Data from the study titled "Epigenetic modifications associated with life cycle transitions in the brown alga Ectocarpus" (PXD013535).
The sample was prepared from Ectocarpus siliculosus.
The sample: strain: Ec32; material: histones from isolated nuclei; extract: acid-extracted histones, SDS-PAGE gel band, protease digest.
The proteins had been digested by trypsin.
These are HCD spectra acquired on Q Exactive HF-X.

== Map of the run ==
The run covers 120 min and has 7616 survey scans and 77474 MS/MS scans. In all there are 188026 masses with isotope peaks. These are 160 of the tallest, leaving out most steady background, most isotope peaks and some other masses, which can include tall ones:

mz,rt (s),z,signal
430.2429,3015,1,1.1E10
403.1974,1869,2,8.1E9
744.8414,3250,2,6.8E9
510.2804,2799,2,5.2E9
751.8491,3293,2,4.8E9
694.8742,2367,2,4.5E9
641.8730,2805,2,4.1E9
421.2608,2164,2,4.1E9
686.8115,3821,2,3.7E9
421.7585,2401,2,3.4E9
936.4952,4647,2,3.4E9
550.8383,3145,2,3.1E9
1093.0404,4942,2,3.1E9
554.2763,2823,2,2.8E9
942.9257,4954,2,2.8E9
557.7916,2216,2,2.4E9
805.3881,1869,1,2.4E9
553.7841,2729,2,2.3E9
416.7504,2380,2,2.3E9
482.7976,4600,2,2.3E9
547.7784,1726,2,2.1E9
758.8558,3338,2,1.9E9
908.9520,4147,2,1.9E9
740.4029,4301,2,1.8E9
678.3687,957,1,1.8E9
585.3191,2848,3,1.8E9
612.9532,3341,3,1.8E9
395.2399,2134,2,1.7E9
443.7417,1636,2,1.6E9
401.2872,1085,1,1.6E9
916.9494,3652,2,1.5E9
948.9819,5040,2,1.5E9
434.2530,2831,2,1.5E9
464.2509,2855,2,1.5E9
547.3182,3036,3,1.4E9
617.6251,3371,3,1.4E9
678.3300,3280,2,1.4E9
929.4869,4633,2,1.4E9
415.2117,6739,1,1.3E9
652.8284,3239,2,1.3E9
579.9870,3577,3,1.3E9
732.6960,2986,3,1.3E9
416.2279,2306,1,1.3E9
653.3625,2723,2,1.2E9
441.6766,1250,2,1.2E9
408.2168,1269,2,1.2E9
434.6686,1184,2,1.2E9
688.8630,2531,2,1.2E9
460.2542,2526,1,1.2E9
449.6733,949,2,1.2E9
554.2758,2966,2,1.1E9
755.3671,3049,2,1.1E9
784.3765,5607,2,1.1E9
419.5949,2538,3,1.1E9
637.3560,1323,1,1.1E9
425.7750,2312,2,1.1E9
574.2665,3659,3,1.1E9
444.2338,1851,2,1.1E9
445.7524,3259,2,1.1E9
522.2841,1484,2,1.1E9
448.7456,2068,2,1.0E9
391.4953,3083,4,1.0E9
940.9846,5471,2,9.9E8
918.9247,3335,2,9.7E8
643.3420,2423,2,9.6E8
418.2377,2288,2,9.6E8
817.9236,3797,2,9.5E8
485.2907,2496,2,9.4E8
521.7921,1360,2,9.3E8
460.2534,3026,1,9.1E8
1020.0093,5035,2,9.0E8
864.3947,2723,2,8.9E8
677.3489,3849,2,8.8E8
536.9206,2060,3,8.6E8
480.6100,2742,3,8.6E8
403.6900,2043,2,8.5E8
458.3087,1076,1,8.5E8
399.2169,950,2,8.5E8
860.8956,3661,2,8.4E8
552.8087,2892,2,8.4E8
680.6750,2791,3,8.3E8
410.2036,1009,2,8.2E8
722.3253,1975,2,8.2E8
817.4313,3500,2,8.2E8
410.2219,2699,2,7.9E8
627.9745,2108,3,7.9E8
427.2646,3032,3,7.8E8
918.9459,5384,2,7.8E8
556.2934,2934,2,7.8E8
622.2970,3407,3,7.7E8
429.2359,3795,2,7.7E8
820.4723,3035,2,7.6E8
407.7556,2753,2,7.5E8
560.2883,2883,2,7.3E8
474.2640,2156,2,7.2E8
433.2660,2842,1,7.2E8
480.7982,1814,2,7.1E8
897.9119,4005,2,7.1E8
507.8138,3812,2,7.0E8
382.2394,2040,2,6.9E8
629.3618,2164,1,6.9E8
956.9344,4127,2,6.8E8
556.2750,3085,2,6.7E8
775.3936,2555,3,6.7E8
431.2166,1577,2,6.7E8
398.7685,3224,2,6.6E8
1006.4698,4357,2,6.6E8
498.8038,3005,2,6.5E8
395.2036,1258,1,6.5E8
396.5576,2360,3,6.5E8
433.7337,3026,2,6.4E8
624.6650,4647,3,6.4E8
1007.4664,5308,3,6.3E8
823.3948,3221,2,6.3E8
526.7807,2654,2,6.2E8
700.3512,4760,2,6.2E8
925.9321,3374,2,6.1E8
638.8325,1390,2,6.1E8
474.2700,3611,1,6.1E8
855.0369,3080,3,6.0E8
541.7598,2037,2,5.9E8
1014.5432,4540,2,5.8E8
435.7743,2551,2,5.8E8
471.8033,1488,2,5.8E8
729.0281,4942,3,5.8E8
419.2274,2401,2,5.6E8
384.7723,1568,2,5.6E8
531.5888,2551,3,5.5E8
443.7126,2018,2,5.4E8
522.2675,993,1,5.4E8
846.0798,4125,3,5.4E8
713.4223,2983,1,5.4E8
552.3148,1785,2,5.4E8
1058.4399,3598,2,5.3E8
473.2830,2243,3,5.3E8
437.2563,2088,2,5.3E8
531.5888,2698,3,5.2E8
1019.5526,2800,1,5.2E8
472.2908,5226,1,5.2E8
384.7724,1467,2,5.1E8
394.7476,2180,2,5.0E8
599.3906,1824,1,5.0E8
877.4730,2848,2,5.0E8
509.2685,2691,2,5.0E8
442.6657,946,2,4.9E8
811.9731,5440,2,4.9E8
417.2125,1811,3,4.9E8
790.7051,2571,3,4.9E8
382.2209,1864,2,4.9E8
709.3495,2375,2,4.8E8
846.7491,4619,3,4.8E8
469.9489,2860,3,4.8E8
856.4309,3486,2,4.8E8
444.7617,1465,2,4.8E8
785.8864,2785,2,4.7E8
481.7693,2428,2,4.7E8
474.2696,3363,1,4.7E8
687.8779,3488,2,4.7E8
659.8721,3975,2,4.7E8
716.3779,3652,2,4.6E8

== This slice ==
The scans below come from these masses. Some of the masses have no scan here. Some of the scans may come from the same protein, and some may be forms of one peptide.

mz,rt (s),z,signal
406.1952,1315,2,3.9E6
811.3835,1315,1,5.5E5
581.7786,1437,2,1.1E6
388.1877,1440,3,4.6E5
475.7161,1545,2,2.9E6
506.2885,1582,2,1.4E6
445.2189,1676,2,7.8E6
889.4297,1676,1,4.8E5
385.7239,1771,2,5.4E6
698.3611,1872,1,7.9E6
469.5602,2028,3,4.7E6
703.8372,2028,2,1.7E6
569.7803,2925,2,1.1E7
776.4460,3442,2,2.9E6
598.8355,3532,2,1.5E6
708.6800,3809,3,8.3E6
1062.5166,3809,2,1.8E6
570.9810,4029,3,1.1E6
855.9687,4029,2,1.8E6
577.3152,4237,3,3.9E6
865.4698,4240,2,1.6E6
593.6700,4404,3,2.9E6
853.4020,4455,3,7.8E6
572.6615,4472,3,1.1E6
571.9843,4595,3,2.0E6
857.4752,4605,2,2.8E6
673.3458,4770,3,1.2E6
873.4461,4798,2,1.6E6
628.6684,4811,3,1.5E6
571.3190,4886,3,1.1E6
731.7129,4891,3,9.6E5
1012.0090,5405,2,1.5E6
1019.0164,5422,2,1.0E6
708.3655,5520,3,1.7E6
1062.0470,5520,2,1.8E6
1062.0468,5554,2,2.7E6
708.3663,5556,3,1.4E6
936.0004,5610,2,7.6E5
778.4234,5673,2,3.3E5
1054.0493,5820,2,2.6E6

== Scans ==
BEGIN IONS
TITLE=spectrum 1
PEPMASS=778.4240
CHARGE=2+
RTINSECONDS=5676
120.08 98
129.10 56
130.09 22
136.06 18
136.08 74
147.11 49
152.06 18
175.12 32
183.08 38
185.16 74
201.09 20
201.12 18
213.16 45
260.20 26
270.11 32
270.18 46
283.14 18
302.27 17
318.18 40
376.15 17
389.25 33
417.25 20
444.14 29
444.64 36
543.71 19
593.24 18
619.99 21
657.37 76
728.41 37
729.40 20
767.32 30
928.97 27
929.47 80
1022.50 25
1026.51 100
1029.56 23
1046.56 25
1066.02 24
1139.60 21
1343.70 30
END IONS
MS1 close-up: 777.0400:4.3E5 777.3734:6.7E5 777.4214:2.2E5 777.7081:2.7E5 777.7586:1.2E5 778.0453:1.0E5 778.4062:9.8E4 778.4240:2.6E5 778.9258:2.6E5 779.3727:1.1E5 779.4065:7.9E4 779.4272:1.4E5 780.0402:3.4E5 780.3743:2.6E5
Matched peaks: y1 = 147.11; y2 = 260.20; y7 = 929.47; y8 = 1026.51; y9 = 1139.60; y11 = 1343.70; b2 = 213.16; b3 = 270.18; b4 = 417.25; y1-H2O = 129.10; y1-NH3 = 130.09; a2 = 185.16; a4 = 389.25; int(LGF) = 318.18; int(PDY) = 376.15; int(PDYYLD) = 767.32; imm(F) = 120.08; imm(Y) = 136.08
Best candidate: VLGFLPDYYLDLK - confident
From: RNase NYN domain-containing protein (Esi_0619_0001, D7G542)

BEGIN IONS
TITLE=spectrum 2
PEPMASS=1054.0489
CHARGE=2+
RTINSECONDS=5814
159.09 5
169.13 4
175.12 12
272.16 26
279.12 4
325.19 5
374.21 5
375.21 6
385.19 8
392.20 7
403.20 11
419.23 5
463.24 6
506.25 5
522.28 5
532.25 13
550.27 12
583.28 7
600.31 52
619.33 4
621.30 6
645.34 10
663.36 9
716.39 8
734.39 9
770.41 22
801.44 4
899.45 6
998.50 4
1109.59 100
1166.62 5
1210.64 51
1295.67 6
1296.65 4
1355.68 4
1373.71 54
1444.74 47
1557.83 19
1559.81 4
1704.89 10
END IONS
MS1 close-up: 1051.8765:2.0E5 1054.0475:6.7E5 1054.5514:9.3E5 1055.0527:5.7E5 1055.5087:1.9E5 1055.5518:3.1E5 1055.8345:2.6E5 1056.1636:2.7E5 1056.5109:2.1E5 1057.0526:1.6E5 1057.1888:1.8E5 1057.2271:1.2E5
Matched peaks: y1 = 175.12; y5 = 600.31; y7 = 770.41; y8 = 899.45; y10 = 1109.59; y11 = 1210.64; y12 = 1373.71; y13 = 1444.74; y14 = 1557.83; y15 = 1704.89; b3 = 272.16; b4 = 403.20; b5 = 550.27; b6 = 663.36; b7 = 734.39; b9 = 998.50; y12-H2O = 1355.68; b4-H2O = 385.19; b6-H2O = 645.34; a4 = 375.21; a5 = 522.28; int(MF) = 279.12; int(LMF) = 392.20; int(ALMF) = 463.24
Best candidate: SALMFLAYTPLEGIPQAER - confident
From: 26S proteasome subunit like protein (Esi_0280_0027, D7FUW8)

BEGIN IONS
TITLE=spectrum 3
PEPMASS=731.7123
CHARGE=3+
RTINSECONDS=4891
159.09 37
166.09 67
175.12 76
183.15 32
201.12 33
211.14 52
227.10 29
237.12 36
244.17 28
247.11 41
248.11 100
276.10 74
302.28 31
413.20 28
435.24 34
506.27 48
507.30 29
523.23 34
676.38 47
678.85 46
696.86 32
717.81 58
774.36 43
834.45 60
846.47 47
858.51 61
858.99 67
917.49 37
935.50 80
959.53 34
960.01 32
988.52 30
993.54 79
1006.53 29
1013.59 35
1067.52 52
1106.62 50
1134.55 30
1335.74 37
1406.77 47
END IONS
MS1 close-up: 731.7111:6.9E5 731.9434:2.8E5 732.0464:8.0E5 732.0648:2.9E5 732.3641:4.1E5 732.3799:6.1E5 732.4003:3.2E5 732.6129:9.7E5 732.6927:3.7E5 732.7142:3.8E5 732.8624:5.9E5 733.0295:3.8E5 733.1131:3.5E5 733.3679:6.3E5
Matched peaks: y1 = 175.12; y7 = 846.47; y8 = 993.54; y9 = 1106.62; y11 = 1335.74; y12 = 1406.77; y17^2 = 959.53; b2 = 276.10; a2 = 248.11; int(SDPL) = 413.20
Best candidate: TC[Propionamide]SDPLVATQLFETALEKR - tentative
From: 26S proteasome subunit like protein (Esi_0280_0027, D7FUW8), if the peptide is right

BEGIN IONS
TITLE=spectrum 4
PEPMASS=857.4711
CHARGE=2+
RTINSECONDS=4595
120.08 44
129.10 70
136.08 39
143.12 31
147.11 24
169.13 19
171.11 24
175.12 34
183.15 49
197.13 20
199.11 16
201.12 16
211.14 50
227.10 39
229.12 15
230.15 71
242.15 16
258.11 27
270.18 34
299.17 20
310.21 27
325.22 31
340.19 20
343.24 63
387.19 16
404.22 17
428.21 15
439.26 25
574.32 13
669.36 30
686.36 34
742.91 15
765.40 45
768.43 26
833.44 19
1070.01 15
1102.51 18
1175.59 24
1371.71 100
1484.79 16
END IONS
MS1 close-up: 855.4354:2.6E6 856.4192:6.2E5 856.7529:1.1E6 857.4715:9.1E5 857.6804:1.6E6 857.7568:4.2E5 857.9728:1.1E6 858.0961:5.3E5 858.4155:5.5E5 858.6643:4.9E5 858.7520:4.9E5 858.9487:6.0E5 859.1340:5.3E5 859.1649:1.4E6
Matched peaks: y1 = 175.12; y6 = 833.44; y9 = 1175.59; y11 = 1371.71; y11^2 = 686.36; y12 = 1484.79; y12^2 = 742.91; b2 = 230.15; b3 = 343.24; b3-H2O = 325.22; int(LPV) = 310.21
Best candidate: TKLPVDQVEWLVMR - fairly confident
From: 26S proteasome subunit like protein (Esi_0280_0027, D7FUW8)

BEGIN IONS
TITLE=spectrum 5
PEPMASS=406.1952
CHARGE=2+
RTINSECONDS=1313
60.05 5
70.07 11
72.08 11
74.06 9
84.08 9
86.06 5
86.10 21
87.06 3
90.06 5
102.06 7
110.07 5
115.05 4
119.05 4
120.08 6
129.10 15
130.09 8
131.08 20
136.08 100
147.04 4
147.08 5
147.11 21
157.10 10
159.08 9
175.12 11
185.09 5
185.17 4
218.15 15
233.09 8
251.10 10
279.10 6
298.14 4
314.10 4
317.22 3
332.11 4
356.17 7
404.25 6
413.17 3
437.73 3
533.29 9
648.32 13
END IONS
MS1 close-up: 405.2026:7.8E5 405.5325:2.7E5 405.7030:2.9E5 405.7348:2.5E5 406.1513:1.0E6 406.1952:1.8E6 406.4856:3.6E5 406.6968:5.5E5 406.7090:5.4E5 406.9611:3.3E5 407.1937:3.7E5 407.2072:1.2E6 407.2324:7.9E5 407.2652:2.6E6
Matched peaks: y1 = 147.11; y2 = 218.15; y3 = 317.22; y4 = 404.25; y5 = 533.29; y6 = 648.32; b2 = 279.10; y1-H2O = 129.10; y1-NH3 = 130.09; a2 = 251.10; int(DES-H2O) = 314.10; int(DES) = 332.11; imm(S) = 60.05; imm(V) = 72.08; imm(K-NH3) = 84.08; imm(E) = 102.06; imm(Y) = 136.08
Best candidate: YDESVAK - confident
From: Uncharacterized protein (Esi_0058_0051, D7G4S5)

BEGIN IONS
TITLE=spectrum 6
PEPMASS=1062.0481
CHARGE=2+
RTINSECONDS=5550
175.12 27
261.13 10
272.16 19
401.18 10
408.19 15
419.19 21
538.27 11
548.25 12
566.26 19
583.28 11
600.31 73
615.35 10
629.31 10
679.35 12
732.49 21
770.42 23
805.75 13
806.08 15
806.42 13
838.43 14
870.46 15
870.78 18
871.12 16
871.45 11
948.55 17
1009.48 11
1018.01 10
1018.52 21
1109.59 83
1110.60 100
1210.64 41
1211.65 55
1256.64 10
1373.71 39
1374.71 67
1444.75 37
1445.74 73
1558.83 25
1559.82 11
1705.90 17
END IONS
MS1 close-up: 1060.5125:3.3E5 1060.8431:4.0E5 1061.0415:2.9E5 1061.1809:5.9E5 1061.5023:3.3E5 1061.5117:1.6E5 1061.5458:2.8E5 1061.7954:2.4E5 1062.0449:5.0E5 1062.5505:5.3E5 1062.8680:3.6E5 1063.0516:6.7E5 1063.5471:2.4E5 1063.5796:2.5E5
Against scan 2, this peptide measures about 16.00 Da heavier. Recurring here: that scan's b3, y1, y5, y7, y10, y11, y12 and y13. Moved by the same mass: scan 2's b4 to 419.19, b5 to 566.26, b6 to 679.35.
Matched peaks: y1 = 175.12; y5 = 600.31; y7 = 770.42; y10 = 1109.59; y11 = 1210.64; y12 = 1373.71; y13 = 1444.75; b3 = 272.16; b4 = 419.19; b5 = 566.26; b6 = 679.35; y5-NH3 = 583.28; b4-H2O = 401.18; b5-H2O = 548.25; b6-CH4SO = 615.35; a5 = 538.27; int(LM[Oxidation]) = 261.13; int(LM[Oxidation]F) = 408.19; y10 isotope = 1110.60; y11 isotope = 1211.65
Best candidate: SALM[Oxidation]FLAYTPLEGIPQAER - confident
From: 26S proteasome subunit like protein (Esi_0280_0027, D7FUW8)

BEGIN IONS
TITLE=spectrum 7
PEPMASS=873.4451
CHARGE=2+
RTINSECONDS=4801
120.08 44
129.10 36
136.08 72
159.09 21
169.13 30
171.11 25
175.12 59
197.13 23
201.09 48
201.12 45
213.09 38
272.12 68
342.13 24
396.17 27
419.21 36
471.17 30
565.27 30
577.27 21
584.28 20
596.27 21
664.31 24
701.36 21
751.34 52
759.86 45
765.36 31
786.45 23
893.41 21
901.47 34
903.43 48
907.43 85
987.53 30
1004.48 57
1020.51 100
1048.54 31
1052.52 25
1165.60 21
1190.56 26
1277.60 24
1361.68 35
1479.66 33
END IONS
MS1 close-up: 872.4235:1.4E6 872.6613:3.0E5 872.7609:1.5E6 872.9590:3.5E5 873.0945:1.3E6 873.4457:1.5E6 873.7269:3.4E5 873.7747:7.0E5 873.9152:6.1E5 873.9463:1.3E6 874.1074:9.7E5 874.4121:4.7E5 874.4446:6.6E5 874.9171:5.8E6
Matched peaks: y1 = 175.12; y4 = 565.27; y6 = 751.34; y8 = 907.43; y9 = 1020.51; y12 = 1361.68; b2 = 201.09; b3 = 272.12; b6-NH3 = 596.27; imm(F) = 120.08
Best candidate: AEAINNILGVADNFER - confident
From: GrpE protein homolog (HSP, D8LBD7)

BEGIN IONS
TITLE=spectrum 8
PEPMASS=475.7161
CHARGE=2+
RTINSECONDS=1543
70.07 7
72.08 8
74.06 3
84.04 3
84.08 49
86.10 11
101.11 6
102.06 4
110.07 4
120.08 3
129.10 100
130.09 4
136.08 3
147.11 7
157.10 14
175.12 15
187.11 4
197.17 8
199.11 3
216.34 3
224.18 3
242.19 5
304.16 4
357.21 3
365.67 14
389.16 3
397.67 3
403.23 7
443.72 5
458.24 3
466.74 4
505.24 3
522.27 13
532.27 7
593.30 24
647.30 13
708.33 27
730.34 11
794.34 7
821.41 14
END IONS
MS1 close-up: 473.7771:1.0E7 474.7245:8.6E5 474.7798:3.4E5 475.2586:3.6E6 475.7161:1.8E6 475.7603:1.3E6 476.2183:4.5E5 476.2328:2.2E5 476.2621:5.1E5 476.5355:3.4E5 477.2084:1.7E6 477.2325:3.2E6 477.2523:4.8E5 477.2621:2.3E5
Matched peaks: y1 = 175.12; y2 = 304.16; y3 = 403.23; y4 = 532.27; y5 = 647.30; y6 = 794.34; y6^2 = 397.67; b2 = 157.10; y6-CH4SO = 730.34; y6-CH4SO^2 = 365.67; y6-NH3^2 = 389.16; a2 = 129.10; p-CH4SO^2 = 443.72; imm(V) = 72.08; imm(E-H2O) = 84.04; imm(E) = 102.06
Best candidate: GVM[Oxidation]DEVER - confident
From: 26S proteasome subunit like protein (Esi_0280_0027, D7FUW8)

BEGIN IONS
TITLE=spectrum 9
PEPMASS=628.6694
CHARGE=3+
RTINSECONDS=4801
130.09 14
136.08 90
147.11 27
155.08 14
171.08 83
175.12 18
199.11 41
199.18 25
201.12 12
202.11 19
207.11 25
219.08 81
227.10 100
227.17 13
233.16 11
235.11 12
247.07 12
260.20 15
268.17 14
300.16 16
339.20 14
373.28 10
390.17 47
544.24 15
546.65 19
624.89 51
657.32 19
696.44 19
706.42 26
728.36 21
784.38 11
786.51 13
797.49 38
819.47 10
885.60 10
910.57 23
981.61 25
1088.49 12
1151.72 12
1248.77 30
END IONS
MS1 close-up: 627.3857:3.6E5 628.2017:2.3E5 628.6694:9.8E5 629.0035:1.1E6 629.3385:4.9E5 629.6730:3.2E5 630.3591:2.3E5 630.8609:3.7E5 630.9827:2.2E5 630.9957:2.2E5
Matched peaks: y1 = 147.11; y2 = 260.20; y3 = 373.28; y6 = 696.44; y7 = 797.49; y8 = 910.57; y9 = 981.61; y11 = 1151.72; y12 = 1248.77; y12^2 = 624.89; y13^2 = 706.42; y15^2 = 819.47; y15^3 = 546.65; b2 = 247.07; y1-NH3 = 130.09; a2 = 219.08; int(PG) = 155.08; int(PE-CO) = 199.11; int(LL-CO) = 199.18; int(PE) = 227.10; int(LL) = 227.17; int(PGL) = 268.17; int(PGLA) = 339.20; int(PEY) = 390.17; int(PEYPG) = 544.24; int(PEYPGL) = 657.32; imm(Y) = 136.08
Best candidate: DMPEYPGLALTSHVLLK - confident
From: Uncharacterized protein (Esi_0058_0051, D7G4S5)

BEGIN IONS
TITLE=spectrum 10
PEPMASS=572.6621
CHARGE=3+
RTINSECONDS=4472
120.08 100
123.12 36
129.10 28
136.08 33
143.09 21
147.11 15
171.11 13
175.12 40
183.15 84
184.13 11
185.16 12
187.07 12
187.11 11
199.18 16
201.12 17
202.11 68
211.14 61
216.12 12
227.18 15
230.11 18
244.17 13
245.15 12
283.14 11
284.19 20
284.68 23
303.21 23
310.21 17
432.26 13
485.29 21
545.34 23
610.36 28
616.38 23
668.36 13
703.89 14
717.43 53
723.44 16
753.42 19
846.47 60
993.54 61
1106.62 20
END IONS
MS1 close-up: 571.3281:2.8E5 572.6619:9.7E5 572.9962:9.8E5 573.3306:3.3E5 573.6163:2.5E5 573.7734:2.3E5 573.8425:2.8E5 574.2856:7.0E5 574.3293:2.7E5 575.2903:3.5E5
Matched peaks: y1 = 175.12; y2 = 303.21; y3 = 432.26; y4 = 545.34; y5 = 616.38; y6 = 717.43; y7 = 846.47; y8 = 993.54; y9 = 1106.62; y11^2 = 668.36; y12^2 = 703.89; y13^2 = 753.42; b2 = 211.14; b3 = 310.21; b6 = 610.36; b7 = 723.44; a2 = 183.15; int(VA) = 171.11; int(TQ) = 230.11; imm(F) = 120.08
Best candidate: PLVATQLFETALEKR - confident
From: 26S proteasome subunit like protein (Esi_0280_0027, D7FUW8)

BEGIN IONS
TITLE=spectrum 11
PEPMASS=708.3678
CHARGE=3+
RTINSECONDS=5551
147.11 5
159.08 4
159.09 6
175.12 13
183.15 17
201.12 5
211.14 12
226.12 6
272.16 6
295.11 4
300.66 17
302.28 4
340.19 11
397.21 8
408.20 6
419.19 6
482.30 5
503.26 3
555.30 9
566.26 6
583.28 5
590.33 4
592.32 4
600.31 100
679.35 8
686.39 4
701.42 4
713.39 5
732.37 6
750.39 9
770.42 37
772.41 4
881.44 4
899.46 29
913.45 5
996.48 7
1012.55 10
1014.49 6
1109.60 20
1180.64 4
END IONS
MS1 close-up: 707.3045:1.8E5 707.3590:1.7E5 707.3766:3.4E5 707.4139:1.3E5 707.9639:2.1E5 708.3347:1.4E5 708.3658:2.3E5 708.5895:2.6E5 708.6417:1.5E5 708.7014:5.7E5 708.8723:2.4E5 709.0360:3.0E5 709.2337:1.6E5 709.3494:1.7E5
The same neutral mass as scan 6, in a different charge state and at about the same time. Recurring here: scan 6's b3, b4, b5, b6, y1, y5, y7 and y10.
Matched peaks: y1 = 175.12; y4 = 503.26; y5 = 600.31; y5^2 = 300.66; y6 = 713.39; y7 = 770.42; y8 = 899.46; y9 = 1012.55; y10 = 1109.60; y10^2 = 555.30; b2 = 159.08; b3 = 272.16; b4 = 419.19; b5 = 566.26; b6 = 679.35; b7 = 750.39; b8 = 913.45; b9 = 1014.49; y5-NH3 = 583.28; y8-H2O = 881.44; b7-CH4SO = 686.39; b7-H2O = 732.37; b9-H2O = 996.48; int(PL-CO) = 183.15; int(PL) = 211.14; int(PQ) = 226.12; int(M[Oxidation]F) = 295.11; int(PLE) = 340.19; int(PLEG) = 397.21; int(LM[Oxidation]F) = 408.20
Best candidate: SALM[Oxidation]FLAYTPLEGIPQAER - confident
From: 26S proteasome subunit like protein (Esi_0280_0027, D7FUW8)

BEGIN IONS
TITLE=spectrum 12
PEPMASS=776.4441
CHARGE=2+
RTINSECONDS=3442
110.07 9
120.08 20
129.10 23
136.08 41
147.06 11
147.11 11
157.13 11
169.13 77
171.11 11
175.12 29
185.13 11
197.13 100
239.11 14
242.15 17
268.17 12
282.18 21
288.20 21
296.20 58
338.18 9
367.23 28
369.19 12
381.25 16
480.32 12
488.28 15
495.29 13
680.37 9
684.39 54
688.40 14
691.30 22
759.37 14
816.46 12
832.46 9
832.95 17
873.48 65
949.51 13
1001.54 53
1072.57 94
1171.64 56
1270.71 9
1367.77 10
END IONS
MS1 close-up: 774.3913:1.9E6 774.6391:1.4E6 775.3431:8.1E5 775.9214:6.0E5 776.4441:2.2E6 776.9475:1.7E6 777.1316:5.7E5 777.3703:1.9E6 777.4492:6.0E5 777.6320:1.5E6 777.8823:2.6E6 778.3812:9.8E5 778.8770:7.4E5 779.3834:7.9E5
Matched peaks: y1 = 175.12; y2 = 288.20; y4 = 488.28; y6 = 688.40; y7 = 816.46; y8 = 873.48; y9 = 1001.54; y10 = 1072.57; y11 = 1171.64; y12 = 1270.71; y13 = 1367.77; y13^2 = 684.39; b2 = 185.13; b3 = 282.18; b4 = 381.25; b5 = 480.32; a2 = 157.13; int(PV-CO) = 169.13; int(VA) = 171.11; int(PV) = 197.13; int(APV) = 268.17; int(PVV) = 296.20; int(APVV) = 367.23; int(PVVAQ) = 495.29
Best candidate: LAPVVAQGQTVAELR - confident
From: Uncharacterized protein (Esi_0206_0052, D8LI96)

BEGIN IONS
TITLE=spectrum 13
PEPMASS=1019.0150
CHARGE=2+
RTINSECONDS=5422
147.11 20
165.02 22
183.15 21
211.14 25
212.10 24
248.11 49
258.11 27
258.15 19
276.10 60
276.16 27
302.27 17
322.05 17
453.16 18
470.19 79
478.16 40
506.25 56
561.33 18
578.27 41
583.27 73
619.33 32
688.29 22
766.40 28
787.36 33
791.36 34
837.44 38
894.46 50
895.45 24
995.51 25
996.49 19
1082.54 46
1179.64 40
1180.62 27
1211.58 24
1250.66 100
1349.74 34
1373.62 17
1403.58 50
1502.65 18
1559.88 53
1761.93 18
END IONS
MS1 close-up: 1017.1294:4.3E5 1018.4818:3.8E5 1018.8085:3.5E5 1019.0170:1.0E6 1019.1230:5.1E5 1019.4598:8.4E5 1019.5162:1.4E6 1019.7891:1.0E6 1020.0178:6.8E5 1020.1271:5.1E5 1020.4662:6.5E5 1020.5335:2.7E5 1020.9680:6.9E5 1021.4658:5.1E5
Matched peaks: y1 = 147.11; y2 = 276.16; y5 = 561.33; y7 = 837.44; y10 = 1179.64; y11 = 1250.66; y12 = 1349.74; y14 = 1559.88; y16 = 1761.93; b2 = 276.10; b4 = 478.16; b6 = 688.29; b7 = 787.36; y2-H2O = 258.15; a2 = 248.11; int(PL-CO) = 183.15; int(PL) = 211.14
Best candidate: TC[Propionamide]SDPLVATQLFETALEK - leaning
From: 26S proteasome subunit like protein (Esi_0280_0027, D7FUW8), if the peptide is right

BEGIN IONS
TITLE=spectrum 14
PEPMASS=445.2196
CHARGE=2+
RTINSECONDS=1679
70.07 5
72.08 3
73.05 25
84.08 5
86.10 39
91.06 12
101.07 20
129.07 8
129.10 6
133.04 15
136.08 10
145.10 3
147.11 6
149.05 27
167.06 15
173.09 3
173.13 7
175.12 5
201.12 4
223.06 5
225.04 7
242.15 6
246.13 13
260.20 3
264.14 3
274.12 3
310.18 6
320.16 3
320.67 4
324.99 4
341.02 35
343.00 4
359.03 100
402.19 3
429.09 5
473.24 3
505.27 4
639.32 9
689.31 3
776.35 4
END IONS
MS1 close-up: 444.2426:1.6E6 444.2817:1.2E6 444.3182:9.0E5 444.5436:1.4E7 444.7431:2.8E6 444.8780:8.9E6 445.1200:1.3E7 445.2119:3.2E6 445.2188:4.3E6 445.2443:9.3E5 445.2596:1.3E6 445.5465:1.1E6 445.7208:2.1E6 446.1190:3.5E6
Matched peaks: y1 = 147.11; y2 = 310.18; y3 = 473.24; y5 = 689.31; y6 = 776.35; b2 = 201.12; y1-H2O = 129.10; a2 = 173.13; imm(K-NH3) = 84.08; imm(L/I) = 86.10; imm(Y) = 136.08
Best candidate: LSSEYYK - confident
From: 26S proteasome subunit like protein (Esi_0280_0027, D7FUW8)

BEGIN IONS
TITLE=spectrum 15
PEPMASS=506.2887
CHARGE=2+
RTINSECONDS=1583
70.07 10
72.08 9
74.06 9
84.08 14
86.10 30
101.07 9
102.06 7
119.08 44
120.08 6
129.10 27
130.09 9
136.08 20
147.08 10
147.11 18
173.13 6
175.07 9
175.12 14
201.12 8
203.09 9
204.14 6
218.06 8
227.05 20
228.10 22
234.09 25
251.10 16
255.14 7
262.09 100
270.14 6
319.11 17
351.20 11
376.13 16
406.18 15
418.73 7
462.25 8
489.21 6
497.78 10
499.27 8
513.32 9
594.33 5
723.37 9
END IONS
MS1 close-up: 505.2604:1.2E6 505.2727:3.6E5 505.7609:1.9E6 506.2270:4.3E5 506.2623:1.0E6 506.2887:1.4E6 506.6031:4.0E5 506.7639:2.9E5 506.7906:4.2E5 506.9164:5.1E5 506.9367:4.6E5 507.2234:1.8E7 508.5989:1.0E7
Matched peaks: y1 = 175.12; y5 = 513.32; b4 = 499.27; y2-NH3 = 255.14; b7-NH3 = 723.37; p-NH3^2 = 497.78; imm(P) = 70.07; imm(L/I) = 86.10
Best candidate: RINDAGLPR - tentative
From: RING-type domain-containing protein (Esi_0471_0004, D7G2D9), if the peptide is right

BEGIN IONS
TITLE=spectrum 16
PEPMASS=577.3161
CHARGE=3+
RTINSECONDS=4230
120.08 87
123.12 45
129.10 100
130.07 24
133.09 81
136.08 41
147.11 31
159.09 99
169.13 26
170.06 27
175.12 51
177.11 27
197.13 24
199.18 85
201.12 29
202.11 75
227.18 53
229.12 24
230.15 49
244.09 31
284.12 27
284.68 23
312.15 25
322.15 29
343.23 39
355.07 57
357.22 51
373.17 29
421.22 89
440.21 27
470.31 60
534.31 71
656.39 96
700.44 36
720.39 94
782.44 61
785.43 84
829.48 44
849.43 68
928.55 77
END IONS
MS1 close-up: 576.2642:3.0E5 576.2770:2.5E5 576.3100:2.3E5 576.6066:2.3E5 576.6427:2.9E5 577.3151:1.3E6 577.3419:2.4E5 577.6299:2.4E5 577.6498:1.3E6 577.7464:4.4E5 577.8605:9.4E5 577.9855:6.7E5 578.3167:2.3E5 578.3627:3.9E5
Relative to scan 4, this peptide measures about 16.00 Da heavier. The peaks in common include scan 4's b2, b3 and y1. Moved by the same mass: scan 4's y6 to 849.43.
Matched peaks: y1 = 175.12; y2 = 322.15; y3 = 421.22; y4 = 534.31; y5 = 720.39; y6 = 849.43; b2 = 230.15; b3 = 343.23; b7 = 782.44; y3-CH4SO = 357.22; y4-CH4SO = 470.31; y5-CH4SO = 656.39; y6-CH4SO = 785.43; int(PVD) = 312.15; imm(W) = 159.09
Best candidate: TKLPVDQVEWLVM[Oxidation]R - confident
From: 26S proteasome subunit like protein (Esi_0280_0027, D7FUW8)

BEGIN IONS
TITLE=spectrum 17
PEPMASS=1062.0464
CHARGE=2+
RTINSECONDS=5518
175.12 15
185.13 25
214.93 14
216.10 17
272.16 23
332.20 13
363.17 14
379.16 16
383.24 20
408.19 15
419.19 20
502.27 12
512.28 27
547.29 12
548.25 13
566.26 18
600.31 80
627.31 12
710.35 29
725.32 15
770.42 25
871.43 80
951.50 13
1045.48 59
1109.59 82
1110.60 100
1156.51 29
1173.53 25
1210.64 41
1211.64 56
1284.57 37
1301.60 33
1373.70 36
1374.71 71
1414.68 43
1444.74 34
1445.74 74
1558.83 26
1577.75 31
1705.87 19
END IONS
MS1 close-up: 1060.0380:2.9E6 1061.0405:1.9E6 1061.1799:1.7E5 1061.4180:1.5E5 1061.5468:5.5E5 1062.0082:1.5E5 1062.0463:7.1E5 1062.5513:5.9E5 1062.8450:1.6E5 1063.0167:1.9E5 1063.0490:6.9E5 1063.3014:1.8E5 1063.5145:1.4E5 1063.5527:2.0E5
The same neutral mass as scan 11, in a different charge state. Recurring here: that scan's b3, b5, y1, y5, y7 and y10.
Matched peaks: y1 = 175.12; y5 = 600.31; y7 = 770.42; y10 = 1109.59; y11 = 1210.64; y12 = 1373.70; y13 = 1444.74; b3 = 272.16; b5 = 566.26; b5-H2O = 548.25; int(FLA) = 332.20; int(LM[Oxidation]F) = 408.19; y10 isotope = 1110.60; y11 isotope = 1211.64
Best candidate: SALM[Oxidation]FLAYTPLEGIPQAER - confident
From: 26S proteasome subunit like protein (Esi_0280_0027, D7FUW8)

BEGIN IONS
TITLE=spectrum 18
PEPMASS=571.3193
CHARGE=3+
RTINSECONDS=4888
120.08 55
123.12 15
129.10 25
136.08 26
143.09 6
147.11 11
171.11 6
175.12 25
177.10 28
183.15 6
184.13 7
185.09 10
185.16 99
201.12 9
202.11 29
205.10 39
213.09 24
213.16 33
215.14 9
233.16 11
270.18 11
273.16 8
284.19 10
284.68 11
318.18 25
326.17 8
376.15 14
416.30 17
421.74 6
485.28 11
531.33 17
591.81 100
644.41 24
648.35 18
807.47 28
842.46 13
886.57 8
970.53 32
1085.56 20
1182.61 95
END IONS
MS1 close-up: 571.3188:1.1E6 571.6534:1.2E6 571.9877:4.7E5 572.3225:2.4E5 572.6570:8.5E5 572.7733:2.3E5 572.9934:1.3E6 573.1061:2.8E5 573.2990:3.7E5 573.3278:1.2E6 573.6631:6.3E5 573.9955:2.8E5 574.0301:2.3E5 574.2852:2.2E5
Relative to scan 1, the neutral mass is about 156.10 Da heavier. Shared peaks include that scan's b2 and b3. Moved by the same mass: scan 1's y2 to 416.30 (y3 here), y7 to 1085.56 (y8 here), y8 to 1182.61 (y9 here).
Matched peaks: y1 = 175.12; y3 = 416.30; y4 = 531.33; y5 = 644.41; y6 = 807.47; y7 = 970.53; y8 = 1085.56; y9 = 1182.61; y9^2 = 591.81; y10^2 = 648.35; b2 = 213.16; b3 = 270.18; a2 = 185.16; int(LG) = 171.11; int(GF-CO) = 177.10; int(PD-CO) = 185.09; int(GF) = 205.10; int(PD) = 213.09; int(LGF) = 318.18; int(LPD) = 326.17; int(PDY) = 376.15; imm(F) = 120.08; imm(Y) = 136.08
Best candidate: VLGFLPDYYLDLKR - confident
From: RNase NYN domain-containing protein (Esi_0619_0001, D7G542)

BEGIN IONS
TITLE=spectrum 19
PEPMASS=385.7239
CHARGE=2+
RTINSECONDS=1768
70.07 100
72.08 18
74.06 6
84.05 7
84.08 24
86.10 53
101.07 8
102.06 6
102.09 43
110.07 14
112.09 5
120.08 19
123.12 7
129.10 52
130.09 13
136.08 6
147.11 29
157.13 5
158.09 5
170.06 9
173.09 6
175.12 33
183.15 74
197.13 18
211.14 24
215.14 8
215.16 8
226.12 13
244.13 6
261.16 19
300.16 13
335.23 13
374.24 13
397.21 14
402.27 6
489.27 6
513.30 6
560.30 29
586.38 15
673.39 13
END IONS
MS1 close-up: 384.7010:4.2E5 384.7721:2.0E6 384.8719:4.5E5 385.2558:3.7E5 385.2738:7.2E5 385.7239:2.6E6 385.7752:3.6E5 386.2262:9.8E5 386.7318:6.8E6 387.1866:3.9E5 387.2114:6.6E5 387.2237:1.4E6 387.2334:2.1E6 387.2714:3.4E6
Matched peaks: y1 = 147.11; y2 = 261.16; y3 = 374.24; y4 = 489.27; y5 = 560.30; y6 = 673.39; b2 = 211.14; b4 = 397.21; y1-H2O = 129.10; y1-NH3 = 130.09; y2-NH3 = 244.13; a2 = 183.15; int(LAD) = 300.16; imm(P) = 70.07; imm(K-NH3) = 84.08; imm(L/I) = 86.10
Best candidate: PLADLNK - confident
From: Uncharacterized protein (Esi_0058_0051, D7G4S5)

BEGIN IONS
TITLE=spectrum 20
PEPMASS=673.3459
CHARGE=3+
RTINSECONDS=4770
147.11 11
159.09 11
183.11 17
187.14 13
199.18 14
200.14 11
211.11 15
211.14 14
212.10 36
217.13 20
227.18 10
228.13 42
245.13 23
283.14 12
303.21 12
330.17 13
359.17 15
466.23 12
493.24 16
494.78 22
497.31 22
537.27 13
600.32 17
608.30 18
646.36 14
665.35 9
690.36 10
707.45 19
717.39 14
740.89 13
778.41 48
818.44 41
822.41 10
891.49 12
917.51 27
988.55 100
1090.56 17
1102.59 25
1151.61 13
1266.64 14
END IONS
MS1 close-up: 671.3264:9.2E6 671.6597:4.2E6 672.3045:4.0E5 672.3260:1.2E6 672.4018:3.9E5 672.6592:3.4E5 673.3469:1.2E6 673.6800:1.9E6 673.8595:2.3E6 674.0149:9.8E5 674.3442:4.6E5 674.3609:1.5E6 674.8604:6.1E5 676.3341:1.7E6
Matched peaks: y1 = 147.11; y2 = 303.21; y5 = 646.36; y6 = 717.39; y7 = 818.44; y8 = 917.51; y9 = 988.55; y9^2 = 494.78; y10 = 1151.61; y11 = 1266.64; y12^2 = 690.36; y13^2 = 740.89; y14^2 = 822.41; b2 = 228.13; b2-NH3 = 211.11; a2 = 200.14
Best candidate: LNFYTLDYAVTADLDRK - confident
From: Uncharacterized protein (Esi_0206_0052, D8LI96)
Probably co-isolated: FPNPIGLAAGFDK (2+, m/z 673.86): b2 = 245.13; b3 = 359.17; y4 = 466.23; y5 = 537.27; y6 = 608.30; y8 = 778.41; y9 = 891.49; y11 = 1102.59

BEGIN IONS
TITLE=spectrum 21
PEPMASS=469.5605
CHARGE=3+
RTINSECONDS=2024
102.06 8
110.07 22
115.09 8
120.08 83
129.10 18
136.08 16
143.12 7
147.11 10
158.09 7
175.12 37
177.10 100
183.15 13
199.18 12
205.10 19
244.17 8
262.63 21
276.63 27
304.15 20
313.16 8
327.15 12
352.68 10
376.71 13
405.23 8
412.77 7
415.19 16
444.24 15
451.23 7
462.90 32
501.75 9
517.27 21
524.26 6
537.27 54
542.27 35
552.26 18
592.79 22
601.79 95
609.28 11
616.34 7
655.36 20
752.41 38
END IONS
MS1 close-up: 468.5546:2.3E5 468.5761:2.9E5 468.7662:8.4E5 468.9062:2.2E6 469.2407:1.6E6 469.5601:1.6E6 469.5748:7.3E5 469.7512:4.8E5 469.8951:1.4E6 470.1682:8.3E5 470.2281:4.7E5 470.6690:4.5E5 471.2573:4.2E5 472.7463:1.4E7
Matched peaks: y1 = 175.12; y5 = 517.27; y6 = 616.34; y8^2 = 444.24; y9^2 = 501.75; y10^2 = 537.27; y11^2 = 601.79; b2 = 205.10; b11^2 = 552.26; y1-NH3 = 158.09; y11-H2O^2 = 592.79; a2 = 177.10; imm(E) = 102.06; imm(F) = 120.08
Best candidate: GFEADRDVGGVER - confident
From: Uncharacterized protein (Esi_0058_0051, D7G4S5)
Probably co-isolated: REEHTPLGFYR (3+, m/z 468.91): b3 = 415.19; y4 = 542.27; y5 = 655.36; y6 = 752.41

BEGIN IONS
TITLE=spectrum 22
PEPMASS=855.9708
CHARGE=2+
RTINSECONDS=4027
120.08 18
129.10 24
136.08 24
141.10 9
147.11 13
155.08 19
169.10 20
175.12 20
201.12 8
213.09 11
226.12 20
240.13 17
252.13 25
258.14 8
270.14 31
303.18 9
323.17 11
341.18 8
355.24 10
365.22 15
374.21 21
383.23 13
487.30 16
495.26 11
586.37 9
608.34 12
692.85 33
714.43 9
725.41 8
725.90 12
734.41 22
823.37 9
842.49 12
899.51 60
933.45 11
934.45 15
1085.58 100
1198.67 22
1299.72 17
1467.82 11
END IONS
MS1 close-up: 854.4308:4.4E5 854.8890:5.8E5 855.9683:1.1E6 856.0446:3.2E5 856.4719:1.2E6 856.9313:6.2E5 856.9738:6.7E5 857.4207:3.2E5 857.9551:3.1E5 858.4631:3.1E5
Matched peaks: y1 = 175.12; y2 = 303.18; y3 = 374.21; y4 = 487.30; y5 = 586.37; y6 = 714.43; y7 = 842.49; y8 = 899.51; y9 = 1085.58; y10 = 1198.67; y11 = 1299.72; y13 = 1467.82; y13^2 = 734.41; b4 = 341.18; y13-H2O^2 = 725.41; y13-NH3^2 = 725.90; b2-H2O = 155.08; b3-H2O = 226.12; b4-H2O = 323.17; b6-H2O = 495.26; b7-H2O = 608.34; int(AP-CO) = 141.10; int(AP) = 169.10; int(APA) = 240.13; int(TAP-H2O) = 252.13; int(TAP) = 270.14; int(PATI) = 383.23
Best candidate: ATAPATIWGQQVLAQR - confident
From: Uncharacterized protein (Esi_0206_0052, D8LI96)

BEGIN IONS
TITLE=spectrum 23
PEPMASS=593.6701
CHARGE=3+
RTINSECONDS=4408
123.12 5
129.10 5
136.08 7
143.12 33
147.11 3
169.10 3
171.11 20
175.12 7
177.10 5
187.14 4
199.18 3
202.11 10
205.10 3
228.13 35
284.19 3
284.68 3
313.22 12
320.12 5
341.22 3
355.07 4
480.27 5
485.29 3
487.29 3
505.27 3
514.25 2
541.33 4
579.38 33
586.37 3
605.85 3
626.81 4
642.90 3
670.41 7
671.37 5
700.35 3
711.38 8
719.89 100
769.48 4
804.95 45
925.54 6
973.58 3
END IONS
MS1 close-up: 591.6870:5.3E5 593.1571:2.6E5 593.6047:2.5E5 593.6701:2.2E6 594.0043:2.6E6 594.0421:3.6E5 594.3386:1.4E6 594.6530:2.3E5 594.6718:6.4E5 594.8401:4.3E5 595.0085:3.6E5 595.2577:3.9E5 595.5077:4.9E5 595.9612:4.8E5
Matched peaks: y1 = 175.12; y5 = 586.37; y8 = 925.54; y9^2 = 541.33; y10^2 = 605.85; y11^2 = 671.37; y12^2 = 719.89; y14^2 = 804.95; b2 = 171.11; b3 = 228.13; b4 = 341.22; y12-NH3^2 = 711.38; a2 = 143.12; a4 = 313.22; int(PMER) = 514.25
Best candidate: AVGLPMERPLELLNAR - confident
From: Uncharacterized protein (Esi_0058_0051, D7G4S5)

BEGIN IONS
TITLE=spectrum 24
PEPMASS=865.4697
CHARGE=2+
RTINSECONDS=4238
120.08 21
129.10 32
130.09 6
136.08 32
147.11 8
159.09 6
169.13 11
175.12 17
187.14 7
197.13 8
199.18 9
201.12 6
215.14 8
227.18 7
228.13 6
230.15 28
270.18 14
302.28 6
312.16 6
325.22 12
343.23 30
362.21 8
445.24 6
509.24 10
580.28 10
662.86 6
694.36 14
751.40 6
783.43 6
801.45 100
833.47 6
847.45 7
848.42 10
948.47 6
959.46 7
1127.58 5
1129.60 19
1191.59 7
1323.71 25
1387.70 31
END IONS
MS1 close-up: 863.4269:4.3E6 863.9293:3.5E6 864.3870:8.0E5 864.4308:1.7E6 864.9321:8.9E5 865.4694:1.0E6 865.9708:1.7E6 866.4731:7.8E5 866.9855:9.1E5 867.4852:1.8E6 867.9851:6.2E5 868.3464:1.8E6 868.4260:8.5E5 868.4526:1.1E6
Same neutral mass as scan 16, in a different charge state and at about the same time. Recurring here: that scan's b2, b3 and y1.
Matched peaks: y1 = 175.12; y9 = 1191.59; y11 = 1387.70; y11^2 = 694.36; b2 = 230.15; b3 = 343.23; y9-CH4SO = 1127.58; y11-CH4SO = 1323.71; b3-H2O = 325.22; p-CH4SO^2 = 833.47; int(PVD) = 312.16; imm(W) = 159.09
Best candidate: TKLPVDQVEWLVM[Oxidation]R - fairly confident
From: 26S proteasome subunit like protein (Esi_0280_0027, D7FUW8)

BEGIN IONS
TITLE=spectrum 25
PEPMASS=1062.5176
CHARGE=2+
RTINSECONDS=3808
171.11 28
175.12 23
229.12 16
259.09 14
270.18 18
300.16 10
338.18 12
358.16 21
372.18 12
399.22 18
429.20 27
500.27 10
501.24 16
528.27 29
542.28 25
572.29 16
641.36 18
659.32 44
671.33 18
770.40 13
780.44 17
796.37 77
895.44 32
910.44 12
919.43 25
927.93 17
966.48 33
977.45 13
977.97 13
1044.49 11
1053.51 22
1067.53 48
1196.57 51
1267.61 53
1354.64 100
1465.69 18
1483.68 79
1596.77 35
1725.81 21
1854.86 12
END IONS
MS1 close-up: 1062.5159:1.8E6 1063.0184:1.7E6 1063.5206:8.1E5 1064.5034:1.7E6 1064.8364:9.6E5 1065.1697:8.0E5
Matched peaks: y1 = 175.12; y2 = 338.18; y3 = 501.24; y4 = 572.29; y5 = 659.32; y6 = 796.37; y7 = 895.44; y8 = 966.48; y9 = 1067.53; y10 = 1196.57; y11 = 1267.61; y12 = 1354.64; y13 = 1483.68; y14 = 1596.77; y15 = 1725.81; y16 = 1854.86; y16^2 = 927.93; b2 = 171.11; b3 = 270.18; b4 = 399.22; b5 = 528.27; b6 = 641.36; b7 = 770.40; a5 = 500.27; p-H2O^2 = 1053.51; int(VE) = 229.12; int(EE) = 259.09; int(AVE) = 300.16; int(VEE) = 358.16; int(EEL) = 372.18; int(AVEE) = 429.20
Best candidate: VAVEELESAETAVHSAYYR - confident
From: 26S proteasome subunit like protein (Esi_0280_0027, D7FUW8)

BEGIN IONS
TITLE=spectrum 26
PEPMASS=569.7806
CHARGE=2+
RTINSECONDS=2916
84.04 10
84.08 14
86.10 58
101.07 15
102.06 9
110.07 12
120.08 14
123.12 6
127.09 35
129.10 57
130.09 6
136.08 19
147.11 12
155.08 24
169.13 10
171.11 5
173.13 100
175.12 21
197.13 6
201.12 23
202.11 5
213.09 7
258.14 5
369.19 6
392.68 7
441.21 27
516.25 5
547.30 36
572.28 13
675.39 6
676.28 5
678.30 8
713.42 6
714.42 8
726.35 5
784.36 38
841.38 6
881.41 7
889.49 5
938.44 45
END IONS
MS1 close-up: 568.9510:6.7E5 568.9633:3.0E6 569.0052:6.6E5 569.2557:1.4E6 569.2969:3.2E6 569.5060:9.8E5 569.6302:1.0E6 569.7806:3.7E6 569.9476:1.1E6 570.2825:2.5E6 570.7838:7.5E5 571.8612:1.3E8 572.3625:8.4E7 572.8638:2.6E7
Matched peaks: y1 = 175.12; y4 = 572.28; y6 = 784.36; y6^2 = 392.68; y7 = 881.41; y7^2 = 441.21; y8 = 938.44; b2 = 201.12; b3 = 258.14; a2 = 173.13; int(GP-CO) = 127.09; int(GP) = 155.08; int(PD) = 213.09; imm(F) = 120.08; imm(Y) = 136.08
Best candidate: TVGPPDSFYR - confident
From: 26S proteasome subunit like protein (Esi_0280_0027, D7FUW8)

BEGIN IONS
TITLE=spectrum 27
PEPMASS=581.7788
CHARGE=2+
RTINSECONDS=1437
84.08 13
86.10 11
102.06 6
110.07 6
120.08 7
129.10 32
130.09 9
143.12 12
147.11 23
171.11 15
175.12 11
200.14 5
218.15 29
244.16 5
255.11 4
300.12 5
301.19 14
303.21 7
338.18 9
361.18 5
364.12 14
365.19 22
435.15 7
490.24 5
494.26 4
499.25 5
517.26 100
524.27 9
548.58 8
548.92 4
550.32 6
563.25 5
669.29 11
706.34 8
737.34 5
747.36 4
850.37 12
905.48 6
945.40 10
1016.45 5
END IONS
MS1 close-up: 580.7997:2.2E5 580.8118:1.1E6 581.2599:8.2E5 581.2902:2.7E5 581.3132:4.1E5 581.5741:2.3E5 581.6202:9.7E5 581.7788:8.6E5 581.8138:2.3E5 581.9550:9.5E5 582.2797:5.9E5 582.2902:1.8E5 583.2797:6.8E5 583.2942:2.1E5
Matched peaks: y1 = 147.11; y2 = 218.15; y4 = 494.26; y9^2 = 524.27; b6 = 669.29; b8 = 945.40; b9 = 1016.45; y1-H2O = 129.10; y1-NH3 = 130.09; y2-H2O = 200.14; b2-NH3 = 255.11; imm(K-NH3) = 84.08; imm(E) = 102.06; imm(F) = 120.08
Best candidate: DRPANDFEAK - fairly confident
From: Uncharacterized protein (Esi_0206_0052, D8LI96)

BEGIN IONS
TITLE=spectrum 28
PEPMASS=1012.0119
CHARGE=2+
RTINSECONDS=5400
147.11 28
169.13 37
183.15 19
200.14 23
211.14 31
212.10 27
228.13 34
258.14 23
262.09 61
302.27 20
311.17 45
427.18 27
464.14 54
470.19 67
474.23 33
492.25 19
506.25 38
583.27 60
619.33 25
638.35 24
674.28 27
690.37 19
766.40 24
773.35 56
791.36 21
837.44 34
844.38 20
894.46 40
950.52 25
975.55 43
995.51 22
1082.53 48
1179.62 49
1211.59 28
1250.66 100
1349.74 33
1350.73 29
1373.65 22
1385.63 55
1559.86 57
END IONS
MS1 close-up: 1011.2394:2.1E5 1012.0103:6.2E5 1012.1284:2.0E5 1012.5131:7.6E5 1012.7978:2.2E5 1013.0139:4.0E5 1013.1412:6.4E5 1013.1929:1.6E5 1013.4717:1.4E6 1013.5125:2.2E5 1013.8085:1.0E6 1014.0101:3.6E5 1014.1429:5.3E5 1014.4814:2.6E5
Matched peaks: y1 = 147.11; y6 = 690.37; y7 = 837.44; y8 = 950.52; y10 = 1179.62; y11 = 1250.66; y12 = 1349.74; y14 = 1559.86; b2 = 262.09; b4 = 464.14; b6 = 674.28; b7 = 773.35; b8 = 844.38; y2-H2O = 258.14; int(PL-CO) = 183.15; int(PL) = 211.14
Best candidate: TC[Carbamidomethyl]SDPLVATQLFETALEK - fairly confident
From: 26S proteasome subunit like protein (Esi_0280_0027, D7FUW8)

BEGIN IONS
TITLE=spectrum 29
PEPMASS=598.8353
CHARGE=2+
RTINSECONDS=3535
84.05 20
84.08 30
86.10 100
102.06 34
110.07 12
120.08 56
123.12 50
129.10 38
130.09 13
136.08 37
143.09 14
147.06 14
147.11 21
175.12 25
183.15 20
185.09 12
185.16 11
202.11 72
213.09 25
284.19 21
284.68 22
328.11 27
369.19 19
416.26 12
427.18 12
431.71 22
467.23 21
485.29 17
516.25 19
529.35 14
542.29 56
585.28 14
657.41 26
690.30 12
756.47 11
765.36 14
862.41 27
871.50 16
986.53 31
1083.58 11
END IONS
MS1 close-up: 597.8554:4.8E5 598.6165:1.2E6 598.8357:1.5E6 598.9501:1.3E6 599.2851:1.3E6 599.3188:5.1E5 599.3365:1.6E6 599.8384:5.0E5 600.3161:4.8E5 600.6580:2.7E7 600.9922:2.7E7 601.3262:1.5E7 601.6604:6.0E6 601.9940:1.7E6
Matched peaks: y1 = 175.12; y3 = 416.26; y4 = 529.35; y5 = 657.41; y6 = 756.47; y7 = 871.50; y8 = 986.53; y9 = 1083.58; y9^2 = 542.29; a2 = 183.15; int(PDD) = 328.11; int(PDDV) = 427.18; imm(Q-NH3) = 84.05; imm(L/I) = 86.10
Best candidate: LPDDVQLLQR - confident
From: RNase NYN domain-containing protein (Esi_0619_0001, D7G542)

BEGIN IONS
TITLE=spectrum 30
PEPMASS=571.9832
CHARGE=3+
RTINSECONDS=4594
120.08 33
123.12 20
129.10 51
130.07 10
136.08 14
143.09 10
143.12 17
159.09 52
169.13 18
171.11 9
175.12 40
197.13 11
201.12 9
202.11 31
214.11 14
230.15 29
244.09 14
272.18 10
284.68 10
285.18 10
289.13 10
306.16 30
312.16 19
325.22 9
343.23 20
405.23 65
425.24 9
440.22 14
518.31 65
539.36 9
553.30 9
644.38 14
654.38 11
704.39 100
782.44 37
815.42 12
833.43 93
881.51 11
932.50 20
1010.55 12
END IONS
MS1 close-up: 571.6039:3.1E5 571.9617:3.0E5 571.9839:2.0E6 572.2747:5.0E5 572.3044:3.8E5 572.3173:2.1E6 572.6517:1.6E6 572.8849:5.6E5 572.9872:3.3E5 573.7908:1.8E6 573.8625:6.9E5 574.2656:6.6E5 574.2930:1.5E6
The same neutral mass as scan 4, in a different charge state and at about the same time. Recurring here: that scan's b2, b3, y1 and y6.
Matched peaks: y1 = 175.12; y2 = 306.16; y3 = 405.23; y4 = 518.31; y5 = 704.39; y6 = 833.43; y7 = 932.50; b2 = 230.15; b3 = 343.23; b6 = 654.38; b7 = 782.44; b8 = 881.51; b9 = 1010.55; y2-NH3 = 289.13; y6-H2O = 815.42; b3-H2O = 325.22; int(PV-CO) = 169.13; int(PV) = 197.13; int(DQ) = 244.09; int(PVD) = 312.16; int(LPVD) = 425.24; int(PVDQ) = 440.22; imm(W) = 159.09
Best candidate: TKLPVDQVEWLVMR - confident
From: 26S proteasome subunit like protein (Esi_0280_0027, D7FUW8)

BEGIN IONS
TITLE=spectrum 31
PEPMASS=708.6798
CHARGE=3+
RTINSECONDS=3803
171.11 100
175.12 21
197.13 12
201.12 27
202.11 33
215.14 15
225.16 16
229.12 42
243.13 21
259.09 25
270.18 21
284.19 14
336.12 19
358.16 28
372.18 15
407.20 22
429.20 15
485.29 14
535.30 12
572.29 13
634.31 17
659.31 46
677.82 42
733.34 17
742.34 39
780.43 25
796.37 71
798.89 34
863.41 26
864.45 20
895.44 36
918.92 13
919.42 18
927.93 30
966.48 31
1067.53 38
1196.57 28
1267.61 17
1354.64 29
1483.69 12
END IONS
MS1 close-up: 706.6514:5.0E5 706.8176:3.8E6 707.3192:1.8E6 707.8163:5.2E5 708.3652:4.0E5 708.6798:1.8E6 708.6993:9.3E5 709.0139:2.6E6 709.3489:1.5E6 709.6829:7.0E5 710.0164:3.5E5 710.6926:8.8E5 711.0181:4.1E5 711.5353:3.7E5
Same neutral mass as scan 25, at another charge and at about the same time. Shared peaks include that scan's y7, y8, y9, y10, y11, y12, y13 and y16^2.
Matched peaks: y1 = 175.12; y4 = 572.29; y5 = 659.31; y6 = 796.37; y7 = 895.44; y8 = 966.48; y9 = 1067.53; y10 = 1196.57; y11 = 1267.61; y11^2 = 634.31; y12 = 1354.64; y12^2 = 677.82; y13 = 1483.69; y13^2 = 742.34; y14^2 = 798.89; y15^2 = 863.41; y16^2 = 927.93; b2 = 171.11; b3 = 270.18; y13-H2O^2 = 733.34; y16-H2O^2 = 918.92; y16-NH3^2 = 919.42; int(VE-CO) = 201.12; int(EL-CO) = 215.14; int(VE) = 229.12; int(EL) = 243.13; int(EE) = 259.09; int(VEE) = 358.16; int(EEL) = 372.18; int(AVEE) = 429.20
Best candidate: VAVEELESAETAVHSAYYR - confident
From: 26S proteasome subunit like protein (Esi_0280_0027, D7FUW8)

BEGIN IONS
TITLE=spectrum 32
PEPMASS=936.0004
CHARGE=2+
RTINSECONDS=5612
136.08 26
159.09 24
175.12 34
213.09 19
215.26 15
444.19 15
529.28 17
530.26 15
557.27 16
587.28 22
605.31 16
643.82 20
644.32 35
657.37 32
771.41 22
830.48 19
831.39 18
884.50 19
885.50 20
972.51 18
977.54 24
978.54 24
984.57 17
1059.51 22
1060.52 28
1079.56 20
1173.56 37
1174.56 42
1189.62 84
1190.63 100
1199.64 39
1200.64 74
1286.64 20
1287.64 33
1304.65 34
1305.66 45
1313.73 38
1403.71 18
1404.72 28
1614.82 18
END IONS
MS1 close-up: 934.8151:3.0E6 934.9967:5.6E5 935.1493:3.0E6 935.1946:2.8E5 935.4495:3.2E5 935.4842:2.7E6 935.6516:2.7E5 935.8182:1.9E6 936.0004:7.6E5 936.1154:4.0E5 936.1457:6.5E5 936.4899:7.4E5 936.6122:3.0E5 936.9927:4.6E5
Matched peaks: y1 = 175.12; y6 = 657.37; y7 = 771.41; y8 = 884.50; y11 = 1199.64; b5 = 557.27; a5 = 529.28; imm(W) = 159.09; y8 isotope = 885.50; y11 isotope = 1200.64
Best candidate: IAEGWISEVLNPLSGQR picked at isotope +2 - fairly confident
From: RING-type domain-containing protein (Esi_0471_0004, D7G2D9)

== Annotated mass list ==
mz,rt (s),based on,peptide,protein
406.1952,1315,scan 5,YDESVAK,Uncharacterized protein (D7G4S5)
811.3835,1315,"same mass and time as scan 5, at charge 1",YDESVAK,Uncharacterized protein (D7G4S5)
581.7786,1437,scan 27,DRPANDFEAK,Uncharacterized protein (D8LI96)
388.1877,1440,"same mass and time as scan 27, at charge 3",DRPANDFEAK,Uncharacterized protein (D8LI96)
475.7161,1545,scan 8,GVM[Oxidation]DEVER,26S proteasome subunit like protein (D7FUW8)
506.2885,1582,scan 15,RINDAGLPR (only a guess),"RING-type domain-containing protein (D7G2D9), if the peptide is right"
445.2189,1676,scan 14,LSSEYYK,26S proteasome subunit like protein (D7FUW8)
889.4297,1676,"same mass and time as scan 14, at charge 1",LSSEYYK,26S proteasome subunit like protein (D7FUW8)
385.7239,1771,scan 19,PLADLNK,Uncharacterized protein (D7G4S5)
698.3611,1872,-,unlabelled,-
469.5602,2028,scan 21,GFEADRDVGGVER,Uncharacterized protein (D7G4S5)
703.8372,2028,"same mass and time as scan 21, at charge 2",GFEADRDVGGVER,Uncharacterized protein (D7G4S5)
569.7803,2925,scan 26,TVGPPDSFYR,26S proteasome subunit like protein (D7FUW8)
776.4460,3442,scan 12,LAPVVAQGQTVAELR,Uncharacterized protein (D8LI96)
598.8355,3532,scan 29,LPDDVQLLQR,RNase NYN domain-containing protein (D7G542)
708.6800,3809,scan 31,VAVEELESAETAVHSAYYR,26S proteasome subunit like protein (D7FUW8)
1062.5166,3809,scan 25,VAVEELESAETAVHSAYYR,26S proteasome subunit like protein (D7FUW8)
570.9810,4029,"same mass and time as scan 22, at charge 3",ATAPATIWGQQVLAQR,Uncharacterized protein (D8LI96)
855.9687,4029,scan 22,ATAPATIWGQQVLAQR,Uncharacterized protein (D8LI96)
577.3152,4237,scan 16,TKLPVDQVEWLVM[Oxidation]R,26S proteasome subunit like protein (D7FUW8)
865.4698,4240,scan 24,TKLPVDQVEWLVM[Oxidation]R,26S proteasome subunit like protein (D7FUW8)
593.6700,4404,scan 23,AVGLPMERPLELLNAR,Uncharacterized protein (D7G4S5)
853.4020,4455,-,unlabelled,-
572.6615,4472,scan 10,PLVATQLFETALEKR,26S proteasome subunit like protein (D7FUW8)
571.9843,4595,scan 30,TKLPVDQVEWLVMR,26S proteasome subunit like protein (D7FUW8)
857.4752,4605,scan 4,TKLPVDQVEWLVMR,26S proteasome subunit like protein (D7FUW8)
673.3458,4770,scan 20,LNFYTLDYAVTADLDRK,Uncharacterized protein (D8LI96)
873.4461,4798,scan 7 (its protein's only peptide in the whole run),AEAINNILGVADNFER,HSP (rests on one peptide)
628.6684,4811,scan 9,DMPEYPGLALTSHVLLK,Uncharacterized protein (D7G4S5)
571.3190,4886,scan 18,VLGFLPDYYLDLKR,RNase NYN domain-containing protein (D7G542)
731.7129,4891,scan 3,TC[Propionamide]SDPLVATQLFETALEKR (only a guess),"26S proteasome subunit like protein (D7FUW8), if the peptide is right"
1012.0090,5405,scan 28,TC[Carbamidomethyl]SDPLVATQLFETALEK,26S proteasome subunit like protein (D7FUW8)
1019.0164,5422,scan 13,TC[Propionamide]SDPLVATQLFETALEK (uncertain),"26S proteasome subunit like protein (D7FUW8), if the peptide is right"
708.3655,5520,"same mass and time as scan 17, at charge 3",SALM[Oxidation]FLAYTPLEGIPQAER,26S proteasome subunit like protein (D7FUW8)
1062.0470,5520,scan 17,SALM[Oxidation]FLAYTPLEGIPQAER,26S proteasome subunit like protein (D7FUW8)
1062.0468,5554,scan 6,SALM[Oxidation]FLAYTPLEGIPQAER,26S proteasome subunit like protein (D7FUW8)
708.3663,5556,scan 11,SALM[Oxidation]FLAYTPLEGIPQAER,26S proteasome subunit like protein (D7FUW8)
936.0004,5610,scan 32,IAEGWISEVLNPLSGQR picked at isotope +2,RING-type domain-containing protein (D7G2D9)
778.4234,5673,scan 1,VLGFLPDYYLDLK,RNase NYN domain-containing protein (D7G542)
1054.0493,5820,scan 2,SALMFLAYTPLEGIPQAER,26S proteasome subunit like protein (D7FUW8)

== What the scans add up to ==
- Scans 1, 18 and 29: 3 peptides of RNase NYN domain-containing protein (Esi_0619_0001, D7G542). These scans cover residues 1466-1479 and 1499-1508 of its 1600 residues.
- Scans 2, 4, 6, 8, 10, 11, 14, 16, 17, 24, 25, 26, 28, 30 and 31: 8 peptides of 26S proteasome subunit like protein (Esi_0280_0027, D7FUW8). These scans cover residues 83-101, 138-192, 303-316 and 325-332 of its 379 residues. Scans 3 and 13 may belong here too.
- Scans 5, 9, 19, 21 and 23: 5 peptides of Uncharacterized protein (Esi_0058_0051, D7G4S5). These scans cover residues 2-8, 15-38 and 174-202 of its 203 residues.
- Scans 12, 20, 22 and 27: 4 peptides of Uncharacterized protein (Esi_0206_0052, D8LI96). These scans cover residues 128-142, 154-170, 176-191 and 193-202 of its 233 residues.